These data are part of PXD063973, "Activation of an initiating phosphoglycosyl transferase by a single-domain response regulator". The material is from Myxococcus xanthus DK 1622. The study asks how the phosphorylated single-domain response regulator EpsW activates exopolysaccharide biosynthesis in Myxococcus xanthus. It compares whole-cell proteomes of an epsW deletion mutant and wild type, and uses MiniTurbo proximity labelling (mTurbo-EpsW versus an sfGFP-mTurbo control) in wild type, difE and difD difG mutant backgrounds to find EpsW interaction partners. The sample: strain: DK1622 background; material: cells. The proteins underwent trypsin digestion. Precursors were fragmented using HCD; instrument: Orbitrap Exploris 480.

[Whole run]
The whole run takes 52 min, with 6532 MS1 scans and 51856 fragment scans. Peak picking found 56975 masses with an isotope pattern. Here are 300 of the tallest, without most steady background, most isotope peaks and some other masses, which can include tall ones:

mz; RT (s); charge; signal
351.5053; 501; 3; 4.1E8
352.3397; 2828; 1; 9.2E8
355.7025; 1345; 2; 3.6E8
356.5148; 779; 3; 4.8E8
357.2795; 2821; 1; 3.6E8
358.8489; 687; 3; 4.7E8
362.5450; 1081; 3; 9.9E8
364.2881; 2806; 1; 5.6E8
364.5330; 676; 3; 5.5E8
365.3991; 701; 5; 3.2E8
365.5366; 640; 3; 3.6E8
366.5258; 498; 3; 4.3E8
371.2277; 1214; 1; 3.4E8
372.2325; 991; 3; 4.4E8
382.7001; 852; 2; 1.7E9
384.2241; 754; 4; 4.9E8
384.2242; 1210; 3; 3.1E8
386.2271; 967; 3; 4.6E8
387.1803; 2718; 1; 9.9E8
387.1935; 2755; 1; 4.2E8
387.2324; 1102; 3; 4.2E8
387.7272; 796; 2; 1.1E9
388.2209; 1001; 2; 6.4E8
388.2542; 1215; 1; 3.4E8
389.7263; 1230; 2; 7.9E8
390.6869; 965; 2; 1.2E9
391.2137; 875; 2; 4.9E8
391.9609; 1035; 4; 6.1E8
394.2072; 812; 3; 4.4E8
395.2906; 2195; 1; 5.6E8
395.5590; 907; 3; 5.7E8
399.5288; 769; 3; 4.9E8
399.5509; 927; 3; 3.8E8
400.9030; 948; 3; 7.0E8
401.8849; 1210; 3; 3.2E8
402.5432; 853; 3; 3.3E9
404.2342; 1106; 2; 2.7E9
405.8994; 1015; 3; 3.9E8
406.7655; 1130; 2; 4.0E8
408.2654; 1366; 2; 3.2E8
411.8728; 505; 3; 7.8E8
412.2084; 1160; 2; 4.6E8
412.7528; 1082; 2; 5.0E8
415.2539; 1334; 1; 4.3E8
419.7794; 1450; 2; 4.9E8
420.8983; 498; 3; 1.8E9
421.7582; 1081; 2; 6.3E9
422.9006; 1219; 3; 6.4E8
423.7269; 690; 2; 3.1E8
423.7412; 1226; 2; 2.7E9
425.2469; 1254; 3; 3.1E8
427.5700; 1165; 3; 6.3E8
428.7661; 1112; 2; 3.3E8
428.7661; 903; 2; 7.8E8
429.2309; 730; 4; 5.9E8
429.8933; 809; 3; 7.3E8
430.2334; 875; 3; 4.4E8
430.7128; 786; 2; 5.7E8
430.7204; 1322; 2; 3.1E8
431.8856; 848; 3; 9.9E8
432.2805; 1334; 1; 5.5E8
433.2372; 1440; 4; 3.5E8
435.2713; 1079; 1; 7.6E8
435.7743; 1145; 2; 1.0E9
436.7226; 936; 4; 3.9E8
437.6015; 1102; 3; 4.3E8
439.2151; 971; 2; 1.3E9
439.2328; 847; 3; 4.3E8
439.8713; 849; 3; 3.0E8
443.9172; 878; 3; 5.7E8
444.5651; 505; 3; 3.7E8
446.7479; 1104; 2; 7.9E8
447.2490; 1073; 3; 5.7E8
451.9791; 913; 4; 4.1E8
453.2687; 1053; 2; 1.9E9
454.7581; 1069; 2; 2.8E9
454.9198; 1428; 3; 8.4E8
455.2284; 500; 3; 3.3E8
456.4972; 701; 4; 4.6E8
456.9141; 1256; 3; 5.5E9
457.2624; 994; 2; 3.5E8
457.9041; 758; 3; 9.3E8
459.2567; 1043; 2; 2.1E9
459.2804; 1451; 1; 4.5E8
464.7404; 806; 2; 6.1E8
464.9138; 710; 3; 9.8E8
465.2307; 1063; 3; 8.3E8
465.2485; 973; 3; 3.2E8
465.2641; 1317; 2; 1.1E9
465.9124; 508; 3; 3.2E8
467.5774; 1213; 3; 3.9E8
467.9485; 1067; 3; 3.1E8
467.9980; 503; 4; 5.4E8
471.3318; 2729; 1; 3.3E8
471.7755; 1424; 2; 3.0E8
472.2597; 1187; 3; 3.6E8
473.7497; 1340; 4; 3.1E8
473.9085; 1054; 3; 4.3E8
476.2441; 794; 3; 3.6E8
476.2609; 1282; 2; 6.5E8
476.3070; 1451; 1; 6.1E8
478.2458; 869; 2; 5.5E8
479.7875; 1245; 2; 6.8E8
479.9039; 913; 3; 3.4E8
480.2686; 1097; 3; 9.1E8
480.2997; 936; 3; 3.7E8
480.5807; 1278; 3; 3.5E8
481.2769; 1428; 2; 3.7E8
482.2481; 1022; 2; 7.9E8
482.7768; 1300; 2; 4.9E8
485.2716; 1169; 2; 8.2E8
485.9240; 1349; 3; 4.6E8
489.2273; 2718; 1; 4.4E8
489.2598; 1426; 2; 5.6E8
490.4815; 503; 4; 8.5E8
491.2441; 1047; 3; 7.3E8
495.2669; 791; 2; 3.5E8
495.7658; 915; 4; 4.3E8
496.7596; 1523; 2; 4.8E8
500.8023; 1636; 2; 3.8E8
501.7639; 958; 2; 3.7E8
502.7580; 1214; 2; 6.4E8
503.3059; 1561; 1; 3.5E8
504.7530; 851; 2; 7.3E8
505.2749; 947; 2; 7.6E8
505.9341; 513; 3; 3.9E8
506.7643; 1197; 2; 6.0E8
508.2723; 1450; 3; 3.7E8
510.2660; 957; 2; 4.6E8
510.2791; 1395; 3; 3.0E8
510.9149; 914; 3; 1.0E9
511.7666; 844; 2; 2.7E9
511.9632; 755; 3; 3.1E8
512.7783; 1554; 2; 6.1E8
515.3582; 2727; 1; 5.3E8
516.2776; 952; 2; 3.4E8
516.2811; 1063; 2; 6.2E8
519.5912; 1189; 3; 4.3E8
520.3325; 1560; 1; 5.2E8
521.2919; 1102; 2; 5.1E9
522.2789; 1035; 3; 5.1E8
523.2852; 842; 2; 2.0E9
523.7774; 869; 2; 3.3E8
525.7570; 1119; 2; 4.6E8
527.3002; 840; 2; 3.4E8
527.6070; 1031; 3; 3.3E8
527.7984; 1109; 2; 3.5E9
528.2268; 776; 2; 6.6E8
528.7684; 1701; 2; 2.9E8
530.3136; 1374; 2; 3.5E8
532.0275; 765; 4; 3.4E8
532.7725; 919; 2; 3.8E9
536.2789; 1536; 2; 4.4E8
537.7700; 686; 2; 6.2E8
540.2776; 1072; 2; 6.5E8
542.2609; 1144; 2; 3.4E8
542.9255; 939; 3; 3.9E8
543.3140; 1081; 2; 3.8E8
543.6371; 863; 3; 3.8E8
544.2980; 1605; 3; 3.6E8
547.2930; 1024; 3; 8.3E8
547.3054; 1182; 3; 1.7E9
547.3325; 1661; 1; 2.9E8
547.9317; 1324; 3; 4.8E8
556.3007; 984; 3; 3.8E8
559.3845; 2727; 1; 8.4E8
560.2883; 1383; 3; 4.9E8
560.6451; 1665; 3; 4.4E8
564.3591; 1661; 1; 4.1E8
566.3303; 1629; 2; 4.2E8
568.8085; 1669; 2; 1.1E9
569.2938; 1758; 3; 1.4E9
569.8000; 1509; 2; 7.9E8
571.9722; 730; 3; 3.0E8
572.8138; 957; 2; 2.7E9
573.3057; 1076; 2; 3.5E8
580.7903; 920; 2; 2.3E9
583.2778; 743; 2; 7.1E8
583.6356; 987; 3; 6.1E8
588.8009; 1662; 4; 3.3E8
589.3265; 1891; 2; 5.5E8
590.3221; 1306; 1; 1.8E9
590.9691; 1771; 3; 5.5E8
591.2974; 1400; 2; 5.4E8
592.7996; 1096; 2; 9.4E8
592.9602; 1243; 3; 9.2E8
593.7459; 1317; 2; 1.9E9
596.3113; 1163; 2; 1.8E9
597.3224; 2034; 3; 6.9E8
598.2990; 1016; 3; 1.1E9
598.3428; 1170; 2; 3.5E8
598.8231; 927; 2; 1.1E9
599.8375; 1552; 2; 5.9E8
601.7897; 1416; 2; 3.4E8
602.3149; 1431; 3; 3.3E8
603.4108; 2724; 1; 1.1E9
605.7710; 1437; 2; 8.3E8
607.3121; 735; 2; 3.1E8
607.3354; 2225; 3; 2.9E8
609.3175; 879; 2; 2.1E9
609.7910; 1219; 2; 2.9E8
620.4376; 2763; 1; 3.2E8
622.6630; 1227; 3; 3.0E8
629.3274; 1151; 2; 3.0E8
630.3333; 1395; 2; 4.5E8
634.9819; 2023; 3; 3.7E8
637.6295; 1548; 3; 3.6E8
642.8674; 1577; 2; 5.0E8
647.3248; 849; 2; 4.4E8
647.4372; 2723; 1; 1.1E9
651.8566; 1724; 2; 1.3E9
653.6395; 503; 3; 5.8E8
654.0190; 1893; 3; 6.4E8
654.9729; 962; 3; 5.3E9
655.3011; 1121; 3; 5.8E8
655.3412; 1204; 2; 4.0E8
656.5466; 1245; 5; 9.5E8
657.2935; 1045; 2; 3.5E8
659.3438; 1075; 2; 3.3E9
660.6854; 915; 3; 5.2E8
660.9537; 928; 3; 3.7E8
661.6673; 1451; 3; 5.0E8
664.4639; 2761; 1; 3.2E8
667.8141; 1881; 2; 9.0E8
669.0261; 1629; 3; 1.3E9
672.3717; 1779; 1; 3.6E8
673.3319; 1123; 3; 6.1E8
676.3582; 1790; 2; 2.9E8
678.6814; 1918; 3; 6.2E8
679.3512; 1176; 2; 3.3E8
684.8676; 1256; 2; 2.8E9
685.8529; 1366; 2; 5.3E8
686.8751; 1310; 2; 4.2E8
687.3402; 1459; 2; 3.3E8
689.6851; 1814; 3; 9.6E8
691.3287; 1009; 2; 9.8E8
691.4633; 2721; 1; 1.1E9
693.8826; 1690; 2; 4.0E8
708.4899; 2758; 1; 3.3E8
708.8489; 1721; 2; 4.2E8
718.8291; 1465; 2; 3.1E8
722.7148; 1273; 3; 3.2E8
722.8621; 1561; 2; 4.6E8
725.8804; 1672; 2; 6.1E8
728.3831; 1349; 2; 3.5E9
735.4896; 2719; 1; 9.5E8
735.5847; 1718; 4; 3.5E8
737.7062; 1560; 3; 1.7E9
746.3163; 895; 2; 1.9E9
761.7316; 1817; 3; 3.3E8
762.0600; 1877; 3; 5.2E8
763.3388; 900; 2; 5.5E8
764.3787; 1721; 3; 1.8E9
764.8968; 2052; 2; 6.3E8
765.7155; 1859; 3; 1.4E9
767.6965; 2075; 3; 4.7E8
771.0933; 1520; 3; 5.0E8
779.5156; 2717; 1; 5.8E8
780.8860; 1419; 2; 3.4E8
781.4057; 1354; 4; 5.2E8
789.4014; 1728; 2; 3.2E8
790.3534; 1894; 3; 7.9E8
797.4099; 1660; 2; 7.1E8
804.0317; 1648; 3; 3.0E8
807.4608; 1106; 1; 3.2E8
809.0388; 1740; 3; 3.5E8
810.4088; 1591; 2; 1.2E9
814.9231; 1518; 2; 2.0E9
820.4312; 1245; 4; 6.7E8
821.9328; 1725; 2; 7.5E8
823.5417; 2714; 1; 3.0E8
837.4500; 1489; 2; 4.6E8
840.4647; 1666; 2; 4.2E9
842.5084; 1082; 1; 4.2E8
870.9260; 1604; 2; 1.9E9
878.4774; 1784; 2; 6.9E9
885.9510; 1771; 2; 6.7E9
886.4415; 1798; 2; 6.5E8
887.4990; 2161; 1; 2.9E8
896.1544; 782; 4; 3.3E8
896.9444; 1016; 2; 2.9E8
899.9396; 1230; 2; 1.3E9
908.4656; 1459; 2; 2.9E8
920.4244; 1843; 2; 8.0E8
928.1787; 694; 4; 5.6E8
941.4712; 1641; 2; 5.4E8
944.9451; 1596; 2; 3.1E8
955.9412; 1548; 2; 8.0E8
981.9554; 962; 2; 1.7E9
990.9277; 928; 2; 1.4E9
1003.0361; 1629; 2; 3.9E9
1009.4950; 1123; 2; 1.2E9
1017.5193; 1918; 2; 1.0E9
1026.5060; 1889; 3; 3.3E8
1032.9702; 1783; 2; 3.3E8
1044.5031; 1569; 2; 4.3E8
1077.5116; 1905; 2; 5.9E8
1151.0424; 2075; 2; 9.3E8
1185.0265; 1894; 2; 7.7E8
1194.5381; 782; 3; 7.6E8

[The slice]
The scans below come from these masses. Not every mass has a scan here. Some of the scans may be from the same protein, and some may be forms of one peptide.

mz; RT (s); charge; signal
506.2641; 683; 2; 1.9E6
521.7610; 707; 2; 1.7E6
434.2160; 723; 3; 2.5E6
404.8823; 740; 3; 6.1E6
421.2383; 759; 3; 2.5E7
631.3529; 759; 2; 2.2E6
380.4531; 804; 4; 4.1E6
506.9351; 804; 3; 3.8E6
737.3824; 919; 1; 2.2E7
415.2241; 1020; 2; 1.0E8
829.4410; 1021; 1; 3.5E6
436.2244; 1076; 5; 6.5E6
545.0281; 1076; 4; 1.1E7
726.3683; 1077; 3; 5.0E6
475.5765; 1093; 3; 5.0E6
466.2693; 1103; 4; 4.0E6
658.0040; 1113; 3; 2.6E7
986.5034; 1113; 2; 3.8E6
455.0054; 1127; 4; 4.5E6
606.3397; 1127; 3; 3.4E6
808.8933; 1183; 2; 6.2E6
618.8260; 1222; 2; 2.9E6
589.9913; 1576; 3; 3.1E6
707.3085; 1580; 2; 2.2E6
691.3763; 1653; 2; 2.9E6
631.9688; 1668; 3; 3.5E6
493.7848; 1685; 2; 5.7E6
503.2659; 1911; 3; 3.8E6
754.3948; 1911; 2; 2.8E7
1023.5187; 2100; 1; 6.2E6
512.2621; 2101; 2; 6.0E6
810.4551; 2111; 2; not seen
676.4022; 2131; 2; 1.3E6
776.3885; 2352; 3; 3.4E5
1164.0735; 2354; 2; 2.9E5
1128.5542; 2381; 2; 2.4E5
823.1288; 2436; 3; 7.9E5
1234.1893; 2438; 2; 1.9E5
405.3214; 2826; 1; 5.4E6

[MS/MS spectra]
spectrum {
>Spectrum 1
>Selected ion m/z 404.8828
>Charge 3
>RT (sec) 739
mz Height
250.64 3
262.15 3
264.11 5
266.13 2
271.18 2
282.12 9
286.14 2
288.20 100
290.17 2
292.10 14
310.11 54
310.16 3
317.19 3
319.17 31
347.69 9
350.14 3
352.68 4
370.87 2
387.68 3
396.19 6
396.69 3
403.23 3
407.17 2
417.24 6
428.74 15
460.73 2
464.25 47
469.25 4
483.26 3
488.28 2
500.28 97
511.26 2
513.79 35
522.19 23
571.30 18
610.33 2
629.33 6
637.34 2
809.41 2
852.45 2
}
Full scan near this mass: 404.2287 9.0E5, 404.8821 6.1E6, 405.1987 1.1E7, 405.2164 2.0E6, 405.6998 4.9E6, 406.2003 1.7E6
Identified fragments: 286.14 -> b3, 417.24 -> y3, 428.74 -> y7++, 464.25 -> y8++, 513.79 -> y9++, 571.30 -> y10++, 629.33 -> y5
ID: ADVAARPDLER
Certainty: very likely, 95%

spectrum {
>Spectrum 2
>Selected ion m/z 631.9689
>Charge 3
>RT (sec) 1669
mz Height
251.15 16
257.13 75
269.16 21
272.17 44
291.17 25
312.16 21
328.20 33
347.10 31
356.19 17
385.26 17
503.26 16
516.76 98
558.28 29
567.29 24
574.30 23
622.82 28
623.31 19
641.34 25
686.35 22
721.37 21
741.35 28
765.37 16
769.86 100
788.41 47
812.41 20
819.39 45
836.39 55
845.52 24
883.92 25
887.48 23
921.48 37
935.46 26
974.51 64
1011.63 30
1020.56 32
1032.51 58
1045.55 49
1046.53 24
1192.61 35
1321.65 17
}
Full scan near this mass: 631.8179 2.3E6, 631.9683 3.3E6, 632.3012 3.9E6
Identified fragments: 257.13 -> b4, 291.17 -> y3, 328.20 -> a5, 347.10 -> int GC[Carbamidomethyl]E, 356.19 -> b5, 641.34 -> y6, 741.35 -> y13++, 769.86 -> y14++, 788.41 -> y7, 819.39 -> y15++, 887.48 -> y8, 974.51 -> y9, 1045.55 -> y10, 1192.61 -> y11, 1321.65 -> y12
ID: GAGAVGC[Carbamidomethyl]EFASVFNHVGSK
Certainty: near certain, 99%

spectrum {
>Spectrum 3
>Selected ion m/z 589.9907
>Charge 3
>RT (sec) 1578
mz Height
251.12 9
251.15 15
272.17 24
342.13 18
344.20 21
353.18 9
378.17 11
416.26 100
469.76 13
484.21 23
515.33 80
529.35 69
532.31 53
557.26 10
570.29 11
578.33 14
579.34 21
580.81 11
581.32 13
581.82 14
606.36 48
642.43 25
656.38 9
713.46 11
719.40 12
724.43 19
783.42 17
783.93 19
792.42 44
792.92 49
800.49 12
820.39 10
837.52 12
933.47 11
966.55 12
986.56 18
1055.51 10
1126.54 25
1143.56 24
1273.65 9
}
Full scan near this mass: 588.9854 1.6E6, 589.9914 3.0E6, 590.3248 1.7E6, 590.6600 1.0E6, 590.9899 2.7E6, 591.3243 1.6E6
Identified fragments: 416.26 -> y4, 529.35 -> y5, 557.26 -> b5, 570.29 -> int PKDASA, 606.36 -> y12++, 642.43 -> y6, 713.46 -> y7, 719.40 -> y14-NH3++, 783.42 -> y15-H2O++, 792.42 -> y15++, 792.92 -> y15++ 13C, 800.49 -> y8, 986.56 -> y10, 1055.51 -> b10, 1126.54 -> b11
ID: AIEQDPKDASALLGLAR
Certainty: near certain, 99%

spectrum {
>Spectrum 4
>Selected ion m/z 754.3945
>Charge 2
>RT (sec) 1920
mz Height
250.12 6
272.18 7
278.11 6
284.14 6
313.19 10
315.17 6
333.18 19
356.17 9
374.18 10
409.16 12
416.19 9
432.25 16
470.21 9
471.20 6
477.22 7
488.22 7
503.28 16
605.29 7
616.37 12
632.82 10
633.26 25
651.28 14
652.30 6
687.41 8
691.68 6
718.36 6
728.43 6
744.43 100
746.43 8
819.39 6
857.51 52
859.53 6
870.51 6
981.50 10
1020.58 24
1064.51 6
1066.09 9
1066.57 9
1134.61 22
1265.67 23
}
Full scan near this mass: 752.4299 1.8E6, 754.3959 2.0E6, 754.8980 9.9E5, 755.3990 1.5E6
Identified fragments: 313.19 -> int GALA, 315.17 -> y3-H2O, 333.18 -> y3, 356.17 -> b3-H2O, 374.18 -> b3, 409.16 -> int MNY, 432.25 -> y4, 470.21 -> b4-H2O, 471.20 -> b4-NH3, 488.22 -> b4, 503.28 -> y5, 616.37 -> y6, 651.28 -> b5, 687.41 -> y7, 744.43 -> y8, 857.51 -> y9, 1020.58 -> y10, 1134.61 -> y11, 1265.67 -> y12
ID: EIMNYIGALAVEGK
Certainty: near certain, 99%

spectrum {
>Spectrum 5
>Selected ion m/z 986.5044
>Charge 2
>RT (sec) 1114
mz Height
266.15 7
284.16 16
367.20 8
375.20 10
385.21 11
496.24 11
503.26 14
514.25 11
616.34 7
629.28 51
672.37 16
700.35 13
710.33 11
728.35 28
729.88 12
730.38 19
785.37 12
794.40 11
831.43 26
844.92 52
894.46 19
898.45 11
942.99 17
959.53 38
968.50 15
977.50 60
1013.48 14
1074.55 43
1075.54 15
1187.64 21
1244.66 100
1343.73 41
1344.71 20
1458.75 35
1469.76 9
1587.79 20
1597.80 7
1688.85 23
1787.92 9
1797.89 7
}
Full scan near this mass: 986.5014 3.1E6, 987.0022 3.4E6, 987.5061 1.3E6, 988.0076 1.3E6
Identified fragments: 266.15 -> b3-H2O, 284.16 -> b3, 367.20 -> b4-H2O, 375.20 -> y3, 385.21 -> b4, 496.24 -> b5-H2O, 503.26 -> y4, 514.25 -> b5, 616.34 -> y5, 629.28 -> b6, 672.37 -> y12++, 700.35 -> a7, 710.33 -> b7-H2O, 728.35 -> b7, 729.88 -> y13++, 730.38 -> y6, 785.37 -> b8, 794.40 -> y14++, 831.43 -> y7, 844.92 -> y15++, 894.46 -> y16++, 898.45 -> b9, 942.99 -> y17++, 959.53 -> y8, 977.50 -> precursor-H2O++, 1013.48 -> b10, 1074.55 -> y9, 1187.64 -> y10, 1244.66 -> y11, 1343.73 -> y12, 1458.75 -> y13, 1469.76 -> b14, 1587.79 -> y14, 1597.80 -> b15, 1688.85 -> y15, 1787.92 -> y16, 1797.89 -> b17
ID: SPVTEDVGLDKTNIQAER
Certainty: near certain, 99%

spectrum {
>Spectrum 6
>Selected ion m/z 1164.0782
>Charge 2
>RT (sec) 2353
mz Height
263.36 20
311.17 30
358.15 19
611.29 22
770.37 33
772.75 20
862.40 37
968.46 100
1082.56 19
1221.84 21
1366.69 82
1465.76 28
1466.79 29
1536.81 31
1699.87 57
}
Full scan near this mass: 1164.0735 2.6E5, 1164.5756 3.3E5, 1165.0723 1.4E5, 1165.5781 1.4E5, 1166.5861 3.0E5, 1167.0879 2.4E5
Identified fragments: 311.17 -> int PNV, 358.15 -> y3, 770.37 -> y7, 862.40 -> b8, 968.46 -> y9, 1366.69 -> y13, 1465.76 -> y14, 1536.81 -> y15, 1699.87 -> y16
ID: TSEPNVYAVGDIIPTPMLAHMA
Certainty: very likely, 90%

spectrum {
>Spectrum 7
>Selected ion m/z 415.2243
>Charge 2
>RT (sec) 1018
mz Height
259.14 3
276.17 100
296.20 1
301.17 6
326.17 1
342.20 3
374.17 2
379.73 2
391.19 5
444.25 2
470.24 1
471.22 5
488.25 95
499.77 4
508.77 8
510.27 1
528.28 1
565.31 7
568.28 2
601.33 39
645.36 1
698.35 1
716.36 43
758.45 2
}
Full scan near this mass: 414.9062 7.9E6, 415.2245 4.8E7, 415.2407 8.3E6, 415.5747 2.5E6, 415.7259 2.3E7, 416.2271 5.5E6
Identified fragments: 259.14 -> y2-NH3, 276.17 -> y2, 301.17 -> y5++, 326.17 -> int DIP, 342.20 -> b3, 374.17 -> y3-NH3, 391.19 -> y3, 470.24 -> y4-H2O, 471.22 -> y4-NH3, 488.25 -> y4, 601.33 -> y5, 698.35 -> y6-H2O, 716.36 -> y6
ID: IDIPDTR
Certainty: near certain, 99%

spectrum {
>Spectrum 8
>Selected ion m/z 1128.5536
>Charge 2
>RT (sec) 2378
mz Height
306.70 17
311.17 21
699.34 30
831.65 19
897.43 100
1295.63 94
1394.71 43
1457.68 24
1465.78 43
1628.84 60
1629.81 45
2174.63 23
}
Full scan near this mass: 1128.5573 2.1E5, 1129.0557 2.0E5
Relative to scan 6, the neutral mass is about 71.05 Da lighter. Shifted by that mass: scan 6's y7 to 699.34 (y6 here), y13 to 1295.63 (y12 here), y14 to 1394.71 (y13 here), y15 to 1465.78 (y14 here), y16 to 1628.84 (y15 here).
Identified fragments: 311.17 -> int PNV, 699.34 -> y6, 897.43 -> y8, 1295.63 -> y12, 1394.71 -> y13, 1465.78 -> y14, 1628.84 -> y15
ID: TSEPNVYAVGDIIPTPMLAHM
Certainty: very likely, 90%

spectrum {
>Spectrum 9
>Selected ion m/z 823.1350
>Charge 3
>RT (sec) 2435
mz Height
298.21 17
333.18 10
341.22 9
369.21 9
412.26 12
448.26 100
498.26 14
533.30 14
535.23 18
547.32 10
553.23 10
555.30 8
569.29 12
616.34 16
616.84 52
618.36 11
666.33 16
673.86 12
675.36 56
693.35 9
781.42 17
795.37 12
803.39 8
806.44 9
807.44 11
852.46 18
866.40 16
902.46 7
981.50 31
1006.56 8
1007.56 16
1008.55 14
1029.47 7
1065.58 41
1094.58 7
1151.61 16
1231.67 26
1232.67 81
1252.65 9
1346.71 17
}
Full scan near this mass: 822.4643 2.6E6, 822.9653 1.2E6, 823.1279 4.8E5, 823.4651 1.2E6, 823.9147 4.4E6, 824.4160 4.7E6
Identified fragments: 533.30 -> y9++, 555.30 -> y4, 666.33 -> y5-NH3, 1008.55 -> b10, 1065.58 -> y9
ID: LNPDIVLDGAPVVVPTALQPWPR
Certainty: toss-up, 60%
Other possibilities: other, toss-up, 40%
Another precursor seems to contribute: ALLNPQSLLNFVDAK, 2+, precursor 821.96. Ions: 298.21 -> b3, 333.18 -> y3, 412.26 -> b4, 693.35 -> y6, 806.44 -> y7, 1006.56 -> y9, 1231.67 -> y11

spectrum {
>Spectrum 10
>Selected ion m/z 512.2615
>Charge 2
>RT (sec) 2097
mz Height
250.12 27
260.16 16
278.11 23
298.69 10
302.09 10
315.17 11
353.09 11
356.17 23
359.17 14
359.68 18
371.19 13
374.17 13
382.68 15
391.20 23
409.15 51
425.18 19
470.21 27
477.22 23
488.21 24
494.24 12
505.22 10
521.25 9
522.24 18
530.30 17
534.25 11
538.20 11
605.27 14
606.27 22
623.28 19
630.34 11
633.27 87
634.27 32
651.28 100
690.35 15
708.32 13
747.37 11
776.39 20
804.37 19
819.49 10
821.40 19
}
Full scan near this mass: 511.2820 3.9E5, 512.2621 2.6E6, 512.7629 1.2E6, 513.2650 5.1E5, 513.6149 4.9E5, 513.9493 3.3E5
Against scan 4, this peptide measures about 484.27 Da lighter. Recurring here: scan 4's b3, b4 and b5. Shifted by that mass: scan 4's y8 to 260.16 (y3 here).
Identified fragments: 250.12 -> int NY-CO, 260.16 -> y3, 278.11 -> int NY, 356.17 -> b3-H2O, 359.17 -> int IMN, 374.17 -> b3, 391.20 -> int NYI, 409.15 -> int MNY, 470.21 -> b4-H2O, 488.21 -> b4, 522.24 -> int IMNY, 623.28 -> a5, 633.27 -> b5-H2O, 634.27 -> b5-NH3, 651.28 -> b5, 804.37 -> b7-NH3, 821.40 -> b7
ID: EIMNYIGAL
Certainty: near certain, 98%

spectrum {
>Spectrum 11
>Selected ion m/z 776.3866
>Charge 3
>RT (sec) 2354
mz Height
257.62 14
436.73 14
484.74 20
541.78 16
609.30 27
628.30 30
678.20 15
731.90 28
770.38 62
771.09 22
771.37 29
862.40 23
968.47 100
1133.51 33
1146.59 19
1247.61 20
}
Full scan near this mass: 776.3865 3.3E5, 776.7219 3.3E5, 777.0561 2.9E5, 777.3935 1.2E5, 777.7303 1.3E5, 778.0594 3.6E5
Same neutral mass as scan 6, in a different charge state and at about the same time. Recurring here: that scan's b8, y7 and y9.
Identified fragments: 484.74 -> y9++, 628.30 -> b6, 770.38 -> y7, 862.40 -> b8, 968.47 -> y9, 1133.51 -> b11
ID: TSEPNVYAVGDIIPTPMLAHMA
Certainty: toss-up, 60%
Other possibilities: other, toss-up, 40%

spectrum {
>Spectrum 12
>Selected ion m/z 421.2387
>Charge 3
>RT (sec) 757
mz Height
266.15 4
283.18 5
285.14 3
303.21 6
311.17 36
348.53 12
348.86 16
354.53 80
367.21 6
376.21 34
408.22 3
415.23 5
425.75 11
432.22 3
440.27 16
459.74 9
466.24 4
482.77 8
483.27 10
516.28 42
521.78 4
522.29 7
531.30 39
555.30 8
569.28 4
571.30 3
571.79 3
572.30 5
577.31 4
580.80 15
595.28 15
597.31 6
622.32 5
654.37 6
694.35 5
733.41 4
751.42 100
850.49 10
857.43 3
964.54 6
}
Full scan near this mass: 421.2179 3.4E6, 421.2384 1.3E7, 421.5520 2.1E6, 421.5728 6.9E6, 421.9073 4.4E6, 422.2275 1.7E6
Identified fragments: 303.21 -> y2, 311.17 -> int PNV, 354.53 -> y9+++, 367.21 -> y6-H2O++, 376.21 -> y6++, 408.22 -> int PNVP, 425.75 -> y7++, 440.27 -> y3, 482.77 -> y8++, 522.29 -> y9-H2O++, 531.30 -> y9++, 555.30 -> y4, 577.31 -> int PVDHK, 622.32 -> int PNVPVD, 654.37 -> y5, 733.41 -> y6-H2O, 751.42 -> y6, 850.49 -> y7, 964.54 -> y8
ID: SLPNVPVDHKR
Certainty: near certain, 99%

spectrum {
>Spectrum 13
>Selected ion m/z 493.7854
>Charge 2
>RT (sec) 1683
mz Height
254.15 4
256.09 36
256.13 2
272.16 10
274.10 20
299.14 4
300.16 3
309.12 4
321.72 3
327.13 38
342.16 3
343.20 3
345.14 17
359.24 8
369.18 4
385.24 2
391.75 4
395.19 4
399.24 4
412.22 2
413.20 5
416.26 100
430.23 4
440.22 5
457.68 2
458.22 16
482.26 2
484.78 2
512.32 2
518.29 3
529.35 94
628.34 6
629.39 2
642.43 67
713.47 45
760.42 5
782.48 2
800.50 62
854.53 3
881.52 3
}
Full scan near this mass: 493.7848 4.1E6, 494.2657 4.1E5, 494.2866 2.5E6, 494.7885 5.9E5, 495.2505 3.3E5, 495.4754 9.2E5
Relative to scan 3, this peptide measures about 781.39 Da lighter. Recurring here: that scan's y4, y5, y6, y7 and y8. Moved by the same mass: scan 3's b11 to 345.14 (b4 here).
Identified fragments: 254.15 -> int SAL-H2O, 256.09 -> b3-H2O, 272.16 -> int SAL, 274.10 -> b3, 321.72 -> y6++, 327.13 -> b4-H2O, 343.20 -> int ASAL, 345.14 -> b4, 359.24 -> y3, 385.24 -> int SALL, 391.75 -> y8-H2O++, 399.24 -> y4-NH3, 416.26 -> y4, 430.23 -> a5, 440.22 -> b5-H2O, 458.22 -> b5, 484.78 -> precursor-H2O++, 512.32 -> y5-NH3, 529.35 -> y5, 642.43 -> y6, 713.47 -> y7, 782.48 -> y8-H2O, 800.50 -> y8
ID: DASALLGLAR
Certainty: near certain, 99%

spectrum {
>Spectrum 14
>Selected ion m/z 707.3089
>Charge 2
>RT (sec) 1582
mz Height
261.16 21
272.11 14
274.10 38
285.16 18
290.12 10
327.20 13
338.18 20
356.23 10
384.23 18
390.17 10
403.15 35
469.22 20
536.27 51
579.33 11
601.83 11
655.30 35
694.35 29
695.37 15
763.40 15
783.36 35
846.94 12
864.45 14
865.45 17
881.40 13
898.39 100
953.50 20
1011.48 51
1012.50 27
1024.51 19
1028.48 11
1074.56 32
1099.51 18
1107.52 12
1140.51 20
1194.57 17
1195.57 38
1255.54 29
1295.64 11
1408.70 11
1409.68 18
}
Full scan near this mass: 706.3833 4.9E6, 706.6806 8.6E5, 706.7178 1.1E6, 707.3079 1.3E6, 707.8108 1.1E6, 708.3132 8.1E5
Identified fragments: 274.10 -> b3, 338.18 -> y2, 403.15 -> b4, 469.22 -> y3, 655.30 -> y4, 783.36 -> y5, 898.39 -> y6, 1011.48 -> y7, 1140.51 -> y8, 1255.54 -> y9
ID: SADEIDQWMYR
Certainty: near certain, 99%
Another precursor seems to contribute: THLAGVDPDEAFSQIPYEK, 3+, precursor 706.34. Ions: 536.27 -> y4, 579.33 -> b6, 694.35 -> b7, 864.45 -> y7

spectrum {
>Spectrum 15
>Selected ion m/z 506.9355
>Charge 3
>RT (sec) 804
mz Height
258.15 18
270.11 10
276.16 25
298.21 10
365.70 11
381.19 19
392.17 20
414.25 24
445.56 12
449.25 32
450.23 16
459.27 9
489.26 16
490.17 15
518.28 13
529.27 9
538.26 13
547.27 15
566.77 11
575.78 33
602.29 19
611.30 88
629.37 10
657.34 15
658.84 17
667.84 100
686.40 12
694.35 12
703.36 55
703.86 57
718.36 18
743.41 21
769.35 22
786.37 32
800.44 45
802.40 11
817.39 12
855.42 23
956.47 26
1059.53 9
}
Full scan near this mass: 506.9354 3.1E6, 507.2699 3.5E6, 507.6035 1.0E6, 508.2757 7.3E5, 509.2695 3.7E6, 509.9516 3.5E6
Identified fragments: 258.15 -> y2-H2O, 276.16 -> y2, 298.21 -> b3, 445.56 -> y12+++, 518.28 -> y4, 538.26 -> y9-H2O++, 547.27 -> y9++, 566.77 -> y10-H2O++, 575.78 -> y10++, 602.29 -> y11-H2O++, 611.30 -> y11++, 658.84 -> y12-H2O++, 667.84 -> y12++, 694.35 -> y13-H2O++, 703.36 -> y13++, 703.86 -> y13++ 13C, 718.36 -> y6, 855.42 -> y7, 956.47 -> y8
ID: LALAGHTHAELEEK
Certainty: near certain, 99%

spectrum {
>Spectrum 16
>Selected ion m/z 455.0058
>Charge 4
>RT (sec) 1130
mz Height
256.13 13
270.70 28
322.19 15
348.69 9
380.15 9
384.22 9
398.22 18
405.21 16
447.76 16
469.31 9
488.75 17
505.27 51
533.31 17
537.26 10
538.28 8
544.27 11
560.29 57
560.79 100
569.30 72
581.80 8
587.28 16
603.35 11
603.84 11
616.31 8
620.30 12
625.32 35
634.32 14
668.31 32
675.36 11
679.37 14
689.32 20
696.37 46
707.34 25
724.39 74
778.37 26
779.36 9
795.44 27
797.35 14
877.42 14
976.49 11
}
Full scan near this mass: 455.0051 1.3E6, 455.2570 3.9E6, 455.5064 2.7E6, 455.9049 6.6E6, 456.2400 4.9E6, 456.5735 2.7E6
Identified fragments: 469.31 -> b4, 488.75 -> y8++, 505.27 -> y4, 538.28 -> y9++, 581.80 -> y10++, 616.31 -> y11-H2O++, 625.32 -> y11++, 634.32 -> y5, 877.42 -> y7, 976.49 -> y8
ID: LKNLVSSVVDKETQEK
Certainty: near certain, 99%
Another precursor seems to contribute: DLQDVVYKTER, 3+, precursor 455.91. Ions: 405.21 -> y3, 533.31 -> y4, 696.37 -> y5, 795.44 -> y6

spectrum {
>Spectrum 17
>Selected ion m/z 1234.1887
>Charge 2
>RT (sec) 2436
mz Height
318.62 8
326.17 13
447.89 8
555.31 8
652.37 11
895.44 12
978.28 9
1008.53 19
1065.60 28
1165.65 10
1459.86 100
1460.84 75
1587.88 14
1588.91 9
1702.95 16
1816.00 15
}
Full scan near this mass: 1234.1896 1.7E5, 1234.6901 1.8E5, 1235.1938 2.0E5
Identified fragments: 326.17 -> int PDI, 555.31 -> y4, 652.37 -> b6, 1008.53 -> b10, 1065.60 -> y9, 1459.86 -> y13, 1587.88 -> y15, 1702.95 -> y16, 1816.00 -> y17
ID: LNPDIVLDGAPVVVPTALQPWPR
Certainty: very likely, 90%

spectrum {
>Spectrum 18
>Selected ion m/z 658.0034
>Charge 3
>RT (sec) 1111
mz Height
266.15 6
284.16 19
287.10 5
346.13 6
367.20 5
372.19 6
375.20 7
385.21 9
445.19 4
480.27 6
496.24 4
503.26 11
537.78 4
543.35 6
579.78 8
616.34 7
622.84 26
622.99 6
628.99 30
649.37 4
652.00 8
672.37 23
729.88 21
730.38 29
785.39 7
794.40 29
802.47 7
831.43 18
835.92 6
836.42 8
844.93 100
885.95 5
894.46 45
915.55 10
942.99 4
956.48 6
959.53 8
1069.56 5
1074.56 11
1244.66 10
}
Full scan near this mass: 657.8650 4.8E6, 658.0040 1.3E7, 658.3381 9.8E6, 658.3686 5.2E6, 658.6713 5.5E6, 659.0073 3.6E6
The same neutral mass as scan 5, at another charge and at about the same time. Recurring here: that scan's y9, y11, y12++, y13++, y14++, y15++, y16++ and y17++.
Identified fragments: 266.15 -> b3-H2O, 284.16 -> b3, 346.13 -> int TED, 367.20 -> b4-H2O, 375.20 -> y3, 385.21 -> b4, 445.19 -> int VTED, 480.27 -> y8++, 496.24 -> b5-H2O, 503.26 -> y4, 537.78 -> y9++, 616.34 -> y5, 622.84 -> y11++, 628.99 -> y17+++, 652.00 -> precursor-H2O+++, 672.37 -> y12++, 729.88 -> y13++, 730.38 -> y6, 794.40 -> y14++, 831.43 -> y7, 835.92 -> y15-H2O++, 836.42 -> y15-NH3++, 844.93 -> y15++, 885.95 -> y16-NH3++, 894.46 -> y16++, 942.99 -> y17++, 959.53 -> y8, 1074.56 -> y9, 1244.66 -> y11
ID: SPVTEDVGLDKTNIQAER
Certainty: near certain, 99%
Another precursor seems to contribute: GGDGILKEGEIVK, 2+, precursor 657.87. Ions: 287.10 -> b4, 802.47 -> y7, 915.55 -> y8, 1069.56 -> b11

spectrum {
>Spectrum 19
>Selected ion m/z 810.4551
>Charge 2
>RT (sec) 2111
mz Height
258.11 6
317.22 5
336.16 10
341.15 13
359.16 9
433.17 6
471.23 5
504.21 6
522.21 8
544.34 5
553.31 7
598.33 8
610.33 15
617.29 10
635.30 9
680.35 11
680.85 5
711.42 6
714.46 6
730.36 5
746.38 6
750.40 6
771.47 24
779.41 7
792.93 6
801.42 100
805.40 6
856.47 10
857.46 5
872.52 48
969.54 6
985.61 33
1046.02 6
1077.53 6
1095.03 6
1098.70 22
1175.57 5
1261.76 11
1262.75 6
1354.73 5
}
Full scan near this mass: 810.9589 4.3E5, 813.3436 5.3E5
Identified fragments: 258.11 -> b3, 317.22 -> y3, 336.16 -> int ATY, 341.15 -> b4-H2O, 359.16 -> b4, 504.21 -> b5-H2O, 522.21 -> b5, 544.34 -> y6, 617.29 -> b6-H2O, 635.30 -> b6, 714.46 -> y8, 771.47 -> y9, 872.52 -> y10, 985.61 -> y11, 1098.70 -> y12, 1261.76 -> y13
ID: ADATYLITGGLGGLGLK
Certainty: near certain, 99%

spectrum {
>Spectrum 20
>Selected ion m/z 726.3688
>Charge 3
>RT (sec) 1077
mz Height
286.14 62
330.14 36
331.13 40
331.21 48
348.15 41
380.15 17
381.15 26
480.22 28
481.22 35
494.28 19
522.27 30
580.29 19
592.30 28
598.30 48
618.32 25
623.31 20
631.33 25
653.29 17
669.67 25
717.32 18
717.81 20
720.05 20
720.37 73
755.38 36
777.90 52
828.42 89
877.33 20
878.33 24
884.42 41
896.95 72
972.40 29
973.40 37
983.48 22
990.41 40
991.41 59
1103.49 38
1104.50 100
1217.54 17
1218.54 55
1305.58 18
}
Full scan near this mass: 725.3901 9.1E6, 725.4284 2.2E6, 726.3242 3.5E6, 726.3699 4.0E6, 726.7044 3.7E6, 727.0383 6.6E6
Identified fragments: 286.14 -> b3, 331.21 -> y3, 494.28 -> a5, 522.27 -> b5, 618.32 -> y6, 623.31 -> b6, 631.33 -> y18+++, 669.67 -> y19+++, 720.37 -> precursor-H2O+++, 755.38 -> y7, 777.90 -> y15++, 828.42 -> y16++, 884.42 -> y8, 896.95 -> y17++, 983.48 -> y9
ID: GIDVHTGSAVEKVEHTADGVR
Certainty: very likely, 90%

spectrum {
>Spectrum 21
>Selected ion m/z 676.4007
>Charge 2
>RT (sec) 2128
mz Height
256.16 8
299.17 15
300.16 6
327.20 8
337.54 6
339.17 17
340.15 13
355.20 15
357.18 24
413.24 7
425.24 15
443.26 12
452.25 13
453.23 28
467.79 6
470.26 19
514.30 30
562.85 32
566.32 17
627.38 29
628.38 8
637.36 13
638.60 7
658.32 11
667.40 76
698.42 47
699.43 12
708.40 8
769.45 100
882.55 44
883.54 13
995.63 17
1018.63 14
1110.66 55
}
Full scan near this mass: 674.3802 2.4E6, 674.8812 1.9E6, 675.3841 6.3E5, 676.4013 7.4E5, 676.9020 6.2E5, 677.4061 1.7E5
Identified fragments: 256.16 -> int LAA, 327.20 -> int AALA, 339.17 -> b3-H2O, 340.15 -> b3-NH3, 355.20 -> y3-NH3, 357.18 -> b3, 443.26 -> y4, 452.25 -> b4-H2O, 453.23 -> b4-NH3, 470.26 -> b4, 514.30 -> y5, 566.32 -> b5-NH3, 627.38 -> y6, 637.36 -> b6-NH3, 667.40 -> precursor-H2O++, 698.42 -> y7, 708.40 -> b7-NH3, 769.45 -> y8, 882.55 -> y9, 995.63 -> y10, 1110.66 -> y11
ID: QLDLLAALAAQPK
Certainty: near certain, 99%

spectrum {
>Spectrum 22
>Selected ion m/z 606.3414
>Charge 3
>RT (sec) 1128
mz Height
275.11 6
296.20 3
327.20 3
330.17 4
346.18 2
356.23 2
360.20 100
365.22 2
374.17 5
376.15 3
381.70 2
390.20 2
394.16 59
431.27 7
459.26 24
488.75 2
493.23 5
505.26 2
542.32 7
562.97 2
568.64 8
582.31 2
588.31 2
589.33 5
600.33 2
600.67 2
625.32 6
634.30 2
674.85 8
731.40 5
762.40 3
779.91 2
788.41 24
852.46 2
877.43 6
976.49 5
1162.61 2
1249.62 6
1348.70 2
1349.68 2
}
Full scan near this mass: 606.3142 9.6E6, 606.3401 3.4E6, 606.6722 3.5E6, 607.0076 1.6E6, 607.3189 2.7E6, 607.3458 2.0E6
The same neutral mass as scan 16, in a different charge state and at about the same time. Recurring here: scan 16's y4, y5, y7, y8, y8++ and y11++.
Identified fragments: 327.20 -> int NLV, 356.23 -> b3, 381.70 -> y6++, 488.75 -> y8++, 505.26 -> y4, 568.64 -> y15+++, 600.33 -> precursor-H2O+++, 600.67 -> precursor-NH3+++, 625.32 -> y11++, 634.30 -> y5, 674.85 -> y12++, 731.40 -> y13++, 762.40 -> y6, 779.91 -> y14-NH3++, 788.41 -> y14++, 852.46 -> y15++, 877.43 -> y7, 976.49 -> y8, 1249.62 -> y11, 1348.70 -> y12
ID: LKNLVSSVVDKETQEK
Certainty: near certain, 99%

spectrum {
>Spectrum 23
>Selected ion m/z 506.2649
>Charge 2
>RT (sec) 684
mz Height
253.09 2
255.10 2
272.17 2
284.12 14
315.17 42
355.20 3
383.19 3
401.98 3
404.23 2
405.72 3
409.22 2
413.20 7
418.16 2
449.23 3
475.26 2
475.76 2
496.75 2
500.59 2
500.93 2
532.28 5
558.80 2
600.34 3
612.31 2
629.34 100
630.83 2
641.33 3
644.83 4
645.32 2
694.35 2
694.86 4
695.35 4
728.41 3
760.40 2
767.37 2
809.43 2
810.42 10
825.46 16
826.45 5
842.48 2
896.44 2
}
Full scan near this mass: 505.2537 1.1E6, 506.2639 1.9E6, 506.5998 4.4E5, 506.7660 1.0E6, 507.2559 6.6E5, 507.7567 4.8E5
Identified fragments: 284.12 -> b3, 315.17 -> y7++, 355.20 -> a4, 383.19 -> b4, 404.23 -> y4, 475.26 -> y5, 532.28 -> y6, 612.31 -> y7-NH3, 629.34 -> y7, 728.41 -> y8, 825.46 -> y9
ID: GEPVPGAATGR
Certainty: near certain, 99%

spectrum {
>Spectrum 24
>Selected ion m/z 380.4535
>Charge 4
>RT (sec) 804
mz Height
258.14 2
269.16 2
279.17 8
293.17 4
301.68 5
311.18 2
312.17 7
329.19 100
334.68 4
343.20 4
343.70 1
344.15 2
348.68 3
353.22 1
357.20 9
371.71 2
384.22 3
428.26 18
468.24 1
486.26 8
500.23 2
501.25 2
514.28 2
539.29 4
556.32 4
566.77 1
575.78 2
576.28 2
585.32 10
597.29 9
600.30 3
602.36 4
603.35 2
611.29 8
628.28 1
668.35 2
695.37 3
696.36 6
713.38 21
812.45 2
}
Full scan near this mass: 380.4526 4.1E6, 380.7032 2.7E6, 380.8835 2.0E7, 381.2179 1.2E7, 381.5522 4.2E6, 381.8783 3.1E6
Identified fragments: 258.14 -> y2-H2O, 501.25 -> y4-NH3, 566.77 -> y10-H2O++, 575.78 -> y10++, 576.28 -> y10++ 13C, 611.29 -> y11++
ID: LALAGHTHAELEEK
Certainty: toss-up, 60%
Other possibilities: other, toss-up, 40%
Another precursor seems to contribute: LKEDVQVPGR, 3+, precursor 380.88. Ions: 329.19 -> y3, 428.26 -> y4, 486.26 -> b4, 556.32 -> y5, 585.32 -> b5, 713.38 -> b6, 812.45 -> b7

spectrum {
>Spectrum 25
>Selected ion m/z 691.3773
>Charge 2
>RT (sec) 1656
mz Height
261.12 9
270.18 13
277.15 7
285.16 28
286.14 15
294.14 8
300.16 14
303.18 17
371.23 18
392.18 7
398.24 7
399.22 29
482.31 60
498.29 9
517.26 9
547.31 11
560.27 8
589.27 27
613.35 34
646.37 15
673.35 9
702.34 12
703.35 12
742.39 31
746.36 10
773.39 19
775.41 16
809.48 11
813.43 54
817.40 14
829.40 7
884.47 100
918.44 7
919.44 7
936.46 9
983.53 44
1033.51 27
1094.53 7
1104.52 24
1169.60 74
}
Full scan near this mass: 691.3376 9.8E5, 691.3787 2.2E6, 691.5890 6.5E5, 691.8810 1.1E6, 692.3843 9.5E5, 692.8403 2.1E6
Identified fragments: 270.18 -> b3, 286.14 -> int GEV, 300.16 -> int LGE, 399.22 -> b4, 482.31 -> y4, 498.29 -> b5, 613.35 -> y5, 742.39 -> y6, 813.43 -> y7, 884.47 -> y8, 983.53 -> y9, 1169.60 -> y11
ID: VLGEVAAEMPPLR
Certainty: near certain, 99%
Another precursor seems to contribute: EKVEPLLVEPYALGNDQR, 3+, precursor 690.70. Ions: 303.18 -> y2, 589.27 -> y5, 773.39 -> y7, 809.48 -> b7, 1033.51 -> y9

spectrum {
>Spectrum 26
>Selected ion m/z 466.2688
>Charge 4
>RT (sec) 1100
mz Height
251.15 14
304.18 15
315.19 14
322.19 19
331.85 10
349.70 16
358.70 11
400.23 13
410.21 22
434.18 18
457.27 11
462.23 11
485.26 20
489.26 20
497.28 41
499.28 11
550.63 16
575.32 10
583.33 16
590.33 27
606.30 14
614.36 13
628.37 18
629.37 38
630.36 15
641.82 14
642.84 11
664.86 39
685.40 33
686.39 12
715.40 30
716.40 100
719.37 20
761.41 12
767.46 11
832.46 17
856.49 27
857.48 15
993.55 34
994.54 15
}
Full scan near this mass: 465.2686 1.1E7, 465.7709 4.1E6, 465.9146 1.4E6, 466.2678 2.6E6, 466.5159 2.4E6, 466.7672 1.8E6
Identified fragments: 322.19 -> int ALH, 331.85 -> y9+++, 489.26 -> y13+++, 497.28 -> y9++, 550.63 -> y15+++, 583.33 -> y5, 664.86 -> y12++, 767.46 -> y7, 993.55 -> y9
ID: LVALHPTHPEALSHLAR
Certainty: very likely, 90%

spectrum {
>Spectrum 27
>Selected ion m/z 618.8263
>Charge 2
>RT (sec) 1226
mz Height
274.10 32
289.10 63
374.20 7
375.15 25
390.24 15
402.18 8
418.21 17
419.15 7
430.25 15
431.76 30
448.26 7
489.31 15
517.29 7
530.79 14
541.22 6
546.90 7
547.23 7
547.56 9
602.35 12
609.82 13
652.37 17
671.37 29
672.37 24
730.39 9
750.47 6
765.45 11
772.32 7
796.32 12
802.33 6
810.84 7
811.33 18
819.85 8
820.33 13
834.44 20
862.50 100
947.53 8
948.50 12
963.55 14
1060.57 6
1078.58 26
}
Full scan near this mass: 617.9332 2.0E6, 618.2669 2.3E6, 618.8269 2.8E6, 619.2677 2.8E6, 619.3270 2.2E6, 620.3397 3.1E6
Identified fragments: 274.10 -> b3, 375.15 -> b4, 390.24 -> y4, 431.76 -> y8++, 530.79 -> y10-H2O++, 609.82 -> precursor-H2O++, 652.37 -> y6, 765.45 -> y7, 862.50 -> y8, 963.55 -> y9, 1060.57 -> y10-H2O, 1078.58 -> y10
ID: SADTPLYVGSVK
Certainty: near certain, 99%
Another precursor seems to contribute: C[Carbamidomethyl]GALYPENLAK, 2+, precursor 618.31. Ions: 289.10 -> b3, 402.18 -> b4, 671.37 -> y6, 834.44 -> y7, 947.53 -> y8

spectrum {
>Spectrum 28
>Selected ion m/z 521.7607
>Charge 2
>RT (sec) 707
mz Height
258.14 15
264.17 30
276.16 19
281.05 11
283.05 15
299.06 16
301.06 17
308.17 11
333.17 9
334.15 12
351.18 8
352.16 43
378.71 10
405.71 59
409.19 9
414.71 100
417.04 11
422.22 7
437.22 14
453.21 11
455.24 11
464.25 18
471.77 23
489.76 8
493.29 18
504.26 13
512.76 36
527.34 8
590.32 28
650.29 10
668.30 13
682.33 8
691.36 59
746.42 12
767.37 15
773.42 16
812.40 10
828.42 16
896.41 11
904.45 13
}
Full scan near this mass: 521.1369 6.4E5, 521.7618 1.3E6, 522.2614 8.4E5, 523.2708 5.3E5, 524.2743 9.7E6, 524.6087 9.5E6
Identified fragments: 258.14 -> y2-H2O, 276.16 -> y2, 334.15 -> b3-H2O, 352.16 -> b3, 405.71 -> y8-H2O++, 414.71 -> y8++, 453.21 -> b4, 455.24 -> y9-H2O++, 464.25 -> y9++, 512.76 -> precursor-H2O++, 590.32 -> y6, 650.29 -> b7-H2O, 668.30 -> b7, 691.36 -> y7, 767.37 -> b8, 828.42 -> y8, 896.41 -> b9
ID: DVHTGSAVEK
Certainty: near certain, 99%

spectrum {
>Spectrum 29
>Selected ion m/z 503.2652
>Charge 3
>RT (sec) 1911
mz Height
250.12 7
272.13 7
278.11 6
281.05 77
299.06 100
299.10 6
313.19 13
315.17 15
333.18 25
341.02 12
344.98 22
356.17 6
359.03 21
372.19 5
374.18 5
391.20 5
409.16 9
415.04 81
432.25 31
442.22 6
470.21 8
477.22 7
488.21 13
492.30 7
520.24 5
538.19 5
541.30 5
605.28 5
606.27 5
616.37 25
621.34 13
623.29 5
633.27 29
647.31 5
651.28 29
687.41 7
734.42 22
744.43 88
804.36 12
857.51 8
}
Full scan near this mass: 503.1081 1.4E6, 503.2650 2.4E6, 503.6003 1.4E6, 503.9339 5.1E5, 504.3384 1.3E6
Same neutral mass as scan 4, at another charge and at about the same time. The peaks in common include scan 4's b3, b5, y3, y4, y6, y7, y8 and y9.
Identified fragments: 313.19 -> int GALA, 315.17 -> y3-H2O, 333.18 -> y3, 356.17 -> b3-H2O, 374.18 -> b3, 391.20 -> int NYI, 409.16 -> int MNY, 432.25 -> y4, 470.21 -> b4-H2O, 616.37 -> y6, 633.27 -> b5-H2O, 651.28 -> b5, 687.41 -> y7, 744.43 -> y8, 804.36 -> b7-NH3, 857.51 -> y9
ID: EIMNYIGALAVEGK
Certainty: near certain, 99%

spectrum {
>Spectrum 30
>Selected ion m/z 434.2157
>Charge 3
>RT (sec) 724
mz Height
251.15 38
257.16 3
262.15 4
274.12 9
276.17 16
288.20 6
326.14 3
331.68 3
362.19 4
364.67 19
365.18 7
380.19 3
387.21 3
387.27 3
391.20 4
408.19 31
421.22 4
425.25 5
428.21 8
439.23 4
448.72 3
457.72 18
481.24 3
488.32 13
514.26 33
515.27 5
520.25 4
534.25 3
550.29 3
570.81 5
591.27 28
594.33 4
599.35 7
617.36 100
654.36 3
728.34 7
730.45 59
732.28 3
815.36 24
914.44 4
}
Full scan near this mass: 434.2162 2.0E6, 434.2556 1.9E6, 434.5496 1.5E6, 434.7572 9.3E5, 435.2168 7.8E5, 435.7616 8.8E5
Identified fragments: 274.12 -> b2, 276.17 -> y2, 364.67 -> y6++, 387.21 -> b3, 408.19 -> y7++, 428.21 -> precursor-H2O+++, 448.72 -> b8++, 457.72 -> y8++, 514.26 -> y9++, 534.25 -> y4, 570.81 -> y10++, 591.27 -> y5, 728.34 -> y6, 815.36 -> y7, 914.44 -> y8
ID: C[Carbamidomethyl]ILVSHGEETR
Certainty: near certain, 99%
Another precursor seems to contribute: HIETIVR, 2+, precursor 434.26. Ions: 251.15 -> b2, 380.19 -> b3, 387.27 -> y3, 481.24 -> b4, 488.32 -> y4, 594.33 -> b5, 617.36 -> y5, 730.45 -> y6

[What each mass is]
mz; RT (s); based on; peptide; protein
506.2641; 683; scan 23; GEPVPGAATGR; Polyketide synthase (Q1D3S7)
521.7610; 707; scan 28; DVHTGSAVEK; lpdA
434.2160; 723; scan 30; C[Carbamidomethyl]ILVSHGEETR; Polyketide synthase (Q1D3S7)
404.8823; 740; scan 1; ADVAARPDLER; Polyketide synthase (Q1D3S7)
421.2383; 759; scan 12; SLPNVPVDHKR; lpdA
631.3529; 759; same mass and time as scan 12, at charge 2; SLPNVPVDHKR; lpdA
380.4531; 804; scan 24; LALAGHTHAELEEK (uncertain); Polyketide synthase (Q1D3S7), if the peptide is right
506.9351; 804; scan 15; LALAGHTHAELEEK; Polyketide synthase (Q1D3S7)
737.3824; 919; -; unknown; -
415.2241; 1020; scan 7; IDIPDTR; prkA
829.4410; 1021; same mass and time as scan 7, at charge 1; IDIPDTR; prkA
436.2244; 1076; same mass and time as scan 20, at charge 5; GIDVHTGSAVEKVEHTADGVR; lpdA
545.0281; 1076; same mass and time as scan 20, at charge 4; GIDVHTGSAVEKVEHTADGVR; lpdA
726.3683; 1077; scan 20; GIDVHTGSAVEKVEHTADGVR; lpdA
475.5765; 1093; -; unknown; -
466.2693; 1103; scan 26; LVALHPTHPEALSHLAR; Tetratricopeptide repeat protein (Q1D131)
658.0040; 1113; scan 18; SPVTEDVGLDKTNIQAER; lpdA
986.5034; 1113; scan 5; SPVTEDVGLDKTNIQAER; lpdA
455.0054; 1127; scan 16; LKNLVSSVVDKETQEK; prkA
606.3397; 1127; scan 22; LKNLVSSVVDKETQEK; prkA
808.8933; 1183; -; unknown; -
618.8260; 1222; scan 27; SADTPLYVGSVK; Polyketide synthase (Q1D3S7)
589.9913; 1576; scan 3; AIEQDPKDASALLGLAR; Tetratricopeptide repeat protein (Q1D131)
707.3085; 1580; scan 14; SADEIDQWMYR; Polyketide synthase (Q1D3S7)
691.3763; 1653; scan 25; VLGEVAAEMPPLR; Polyketide synthase (Q1D3S7)
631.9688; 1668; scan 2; GAGAVGC[Carbamidomethyl]EFASVFNHVGSK; lpdA
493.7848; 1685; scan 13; DASALLGLAR; Tetratricopeptide repeat protein (Q1D131)
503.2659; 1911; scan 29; EIMNYIGALAVEGK; prkA
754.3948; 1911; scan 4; EIMNYIGALAVEGK; prkA
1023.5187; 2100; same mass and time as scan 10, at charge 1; EIMNYIGAL; prkA
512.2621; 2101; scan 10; EIMNYIGAL; prkA
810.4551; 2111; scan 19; ADATYLITGGLGGLGLK; Polyketide synthase (Q1D3S7)
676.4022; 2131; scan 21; QLDLLAALAAQPK; Tetratricopeptide repeat protein (Q1D131)
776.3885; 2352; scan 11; TSEPNVYAVGDIIPTPMLAHMA (uncertain); lpdA, if the peptide is right
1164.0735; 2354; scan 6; TSEPNVYAVGDIIPTPMLAHMA; lpdA
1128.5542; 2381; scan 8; TSEPNVYAVGDIIPTPMLAHM; lpdA
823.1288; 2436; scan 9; LNPDIVLDGAPVVVPTALQPWPR (uncertain); Polyketide synthase (Q1D3S7), if the peptide is right
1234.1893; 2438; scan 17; LNPDIVLDGAPVVVPTALQPWPR; Polyketide synthase (Q1D3S7)
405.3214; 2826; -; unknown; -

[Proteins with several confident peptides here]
- Scans 1, 14, 15, 17, 19, 23, 25, 27 and 30: 9 peptides of Polyketide synthase (MXAN_4528, Q1D3S7). These scans cover residues 368-379, 415-437, 527-540, 547-557, 1213-1223, 1269-1279, 1457-1473 and 1517-1540 of its 1857 residues. Scans 9 and 24 may belong here too.
- Scans 2, 5, 6, 8, 12, 18, 20 and 28: 7 peptides of Dihydrolipoyl dehydrogenase (lpdA, Q1D4M9). These scans cover residues 150-160, 181-199, 229-249, 273-290 and 301-322 of its 465 residues. Scan 11 may belong here too.
- Scans 3, 13, 21 and 26: 4 peptides of Tetratricopeptide repeat protein (MXAN_5499, Q1D131). These scans cover residues 29-45, 63-79 and 89-101 of its 390 residues.
- Scans 4, 7, 10, 16, 22 and 29: 4 peptides of PrkA protein (prkA, Q1D060). These scans cover residues 581-587, 594-607 and 635-650 of its 687 residues.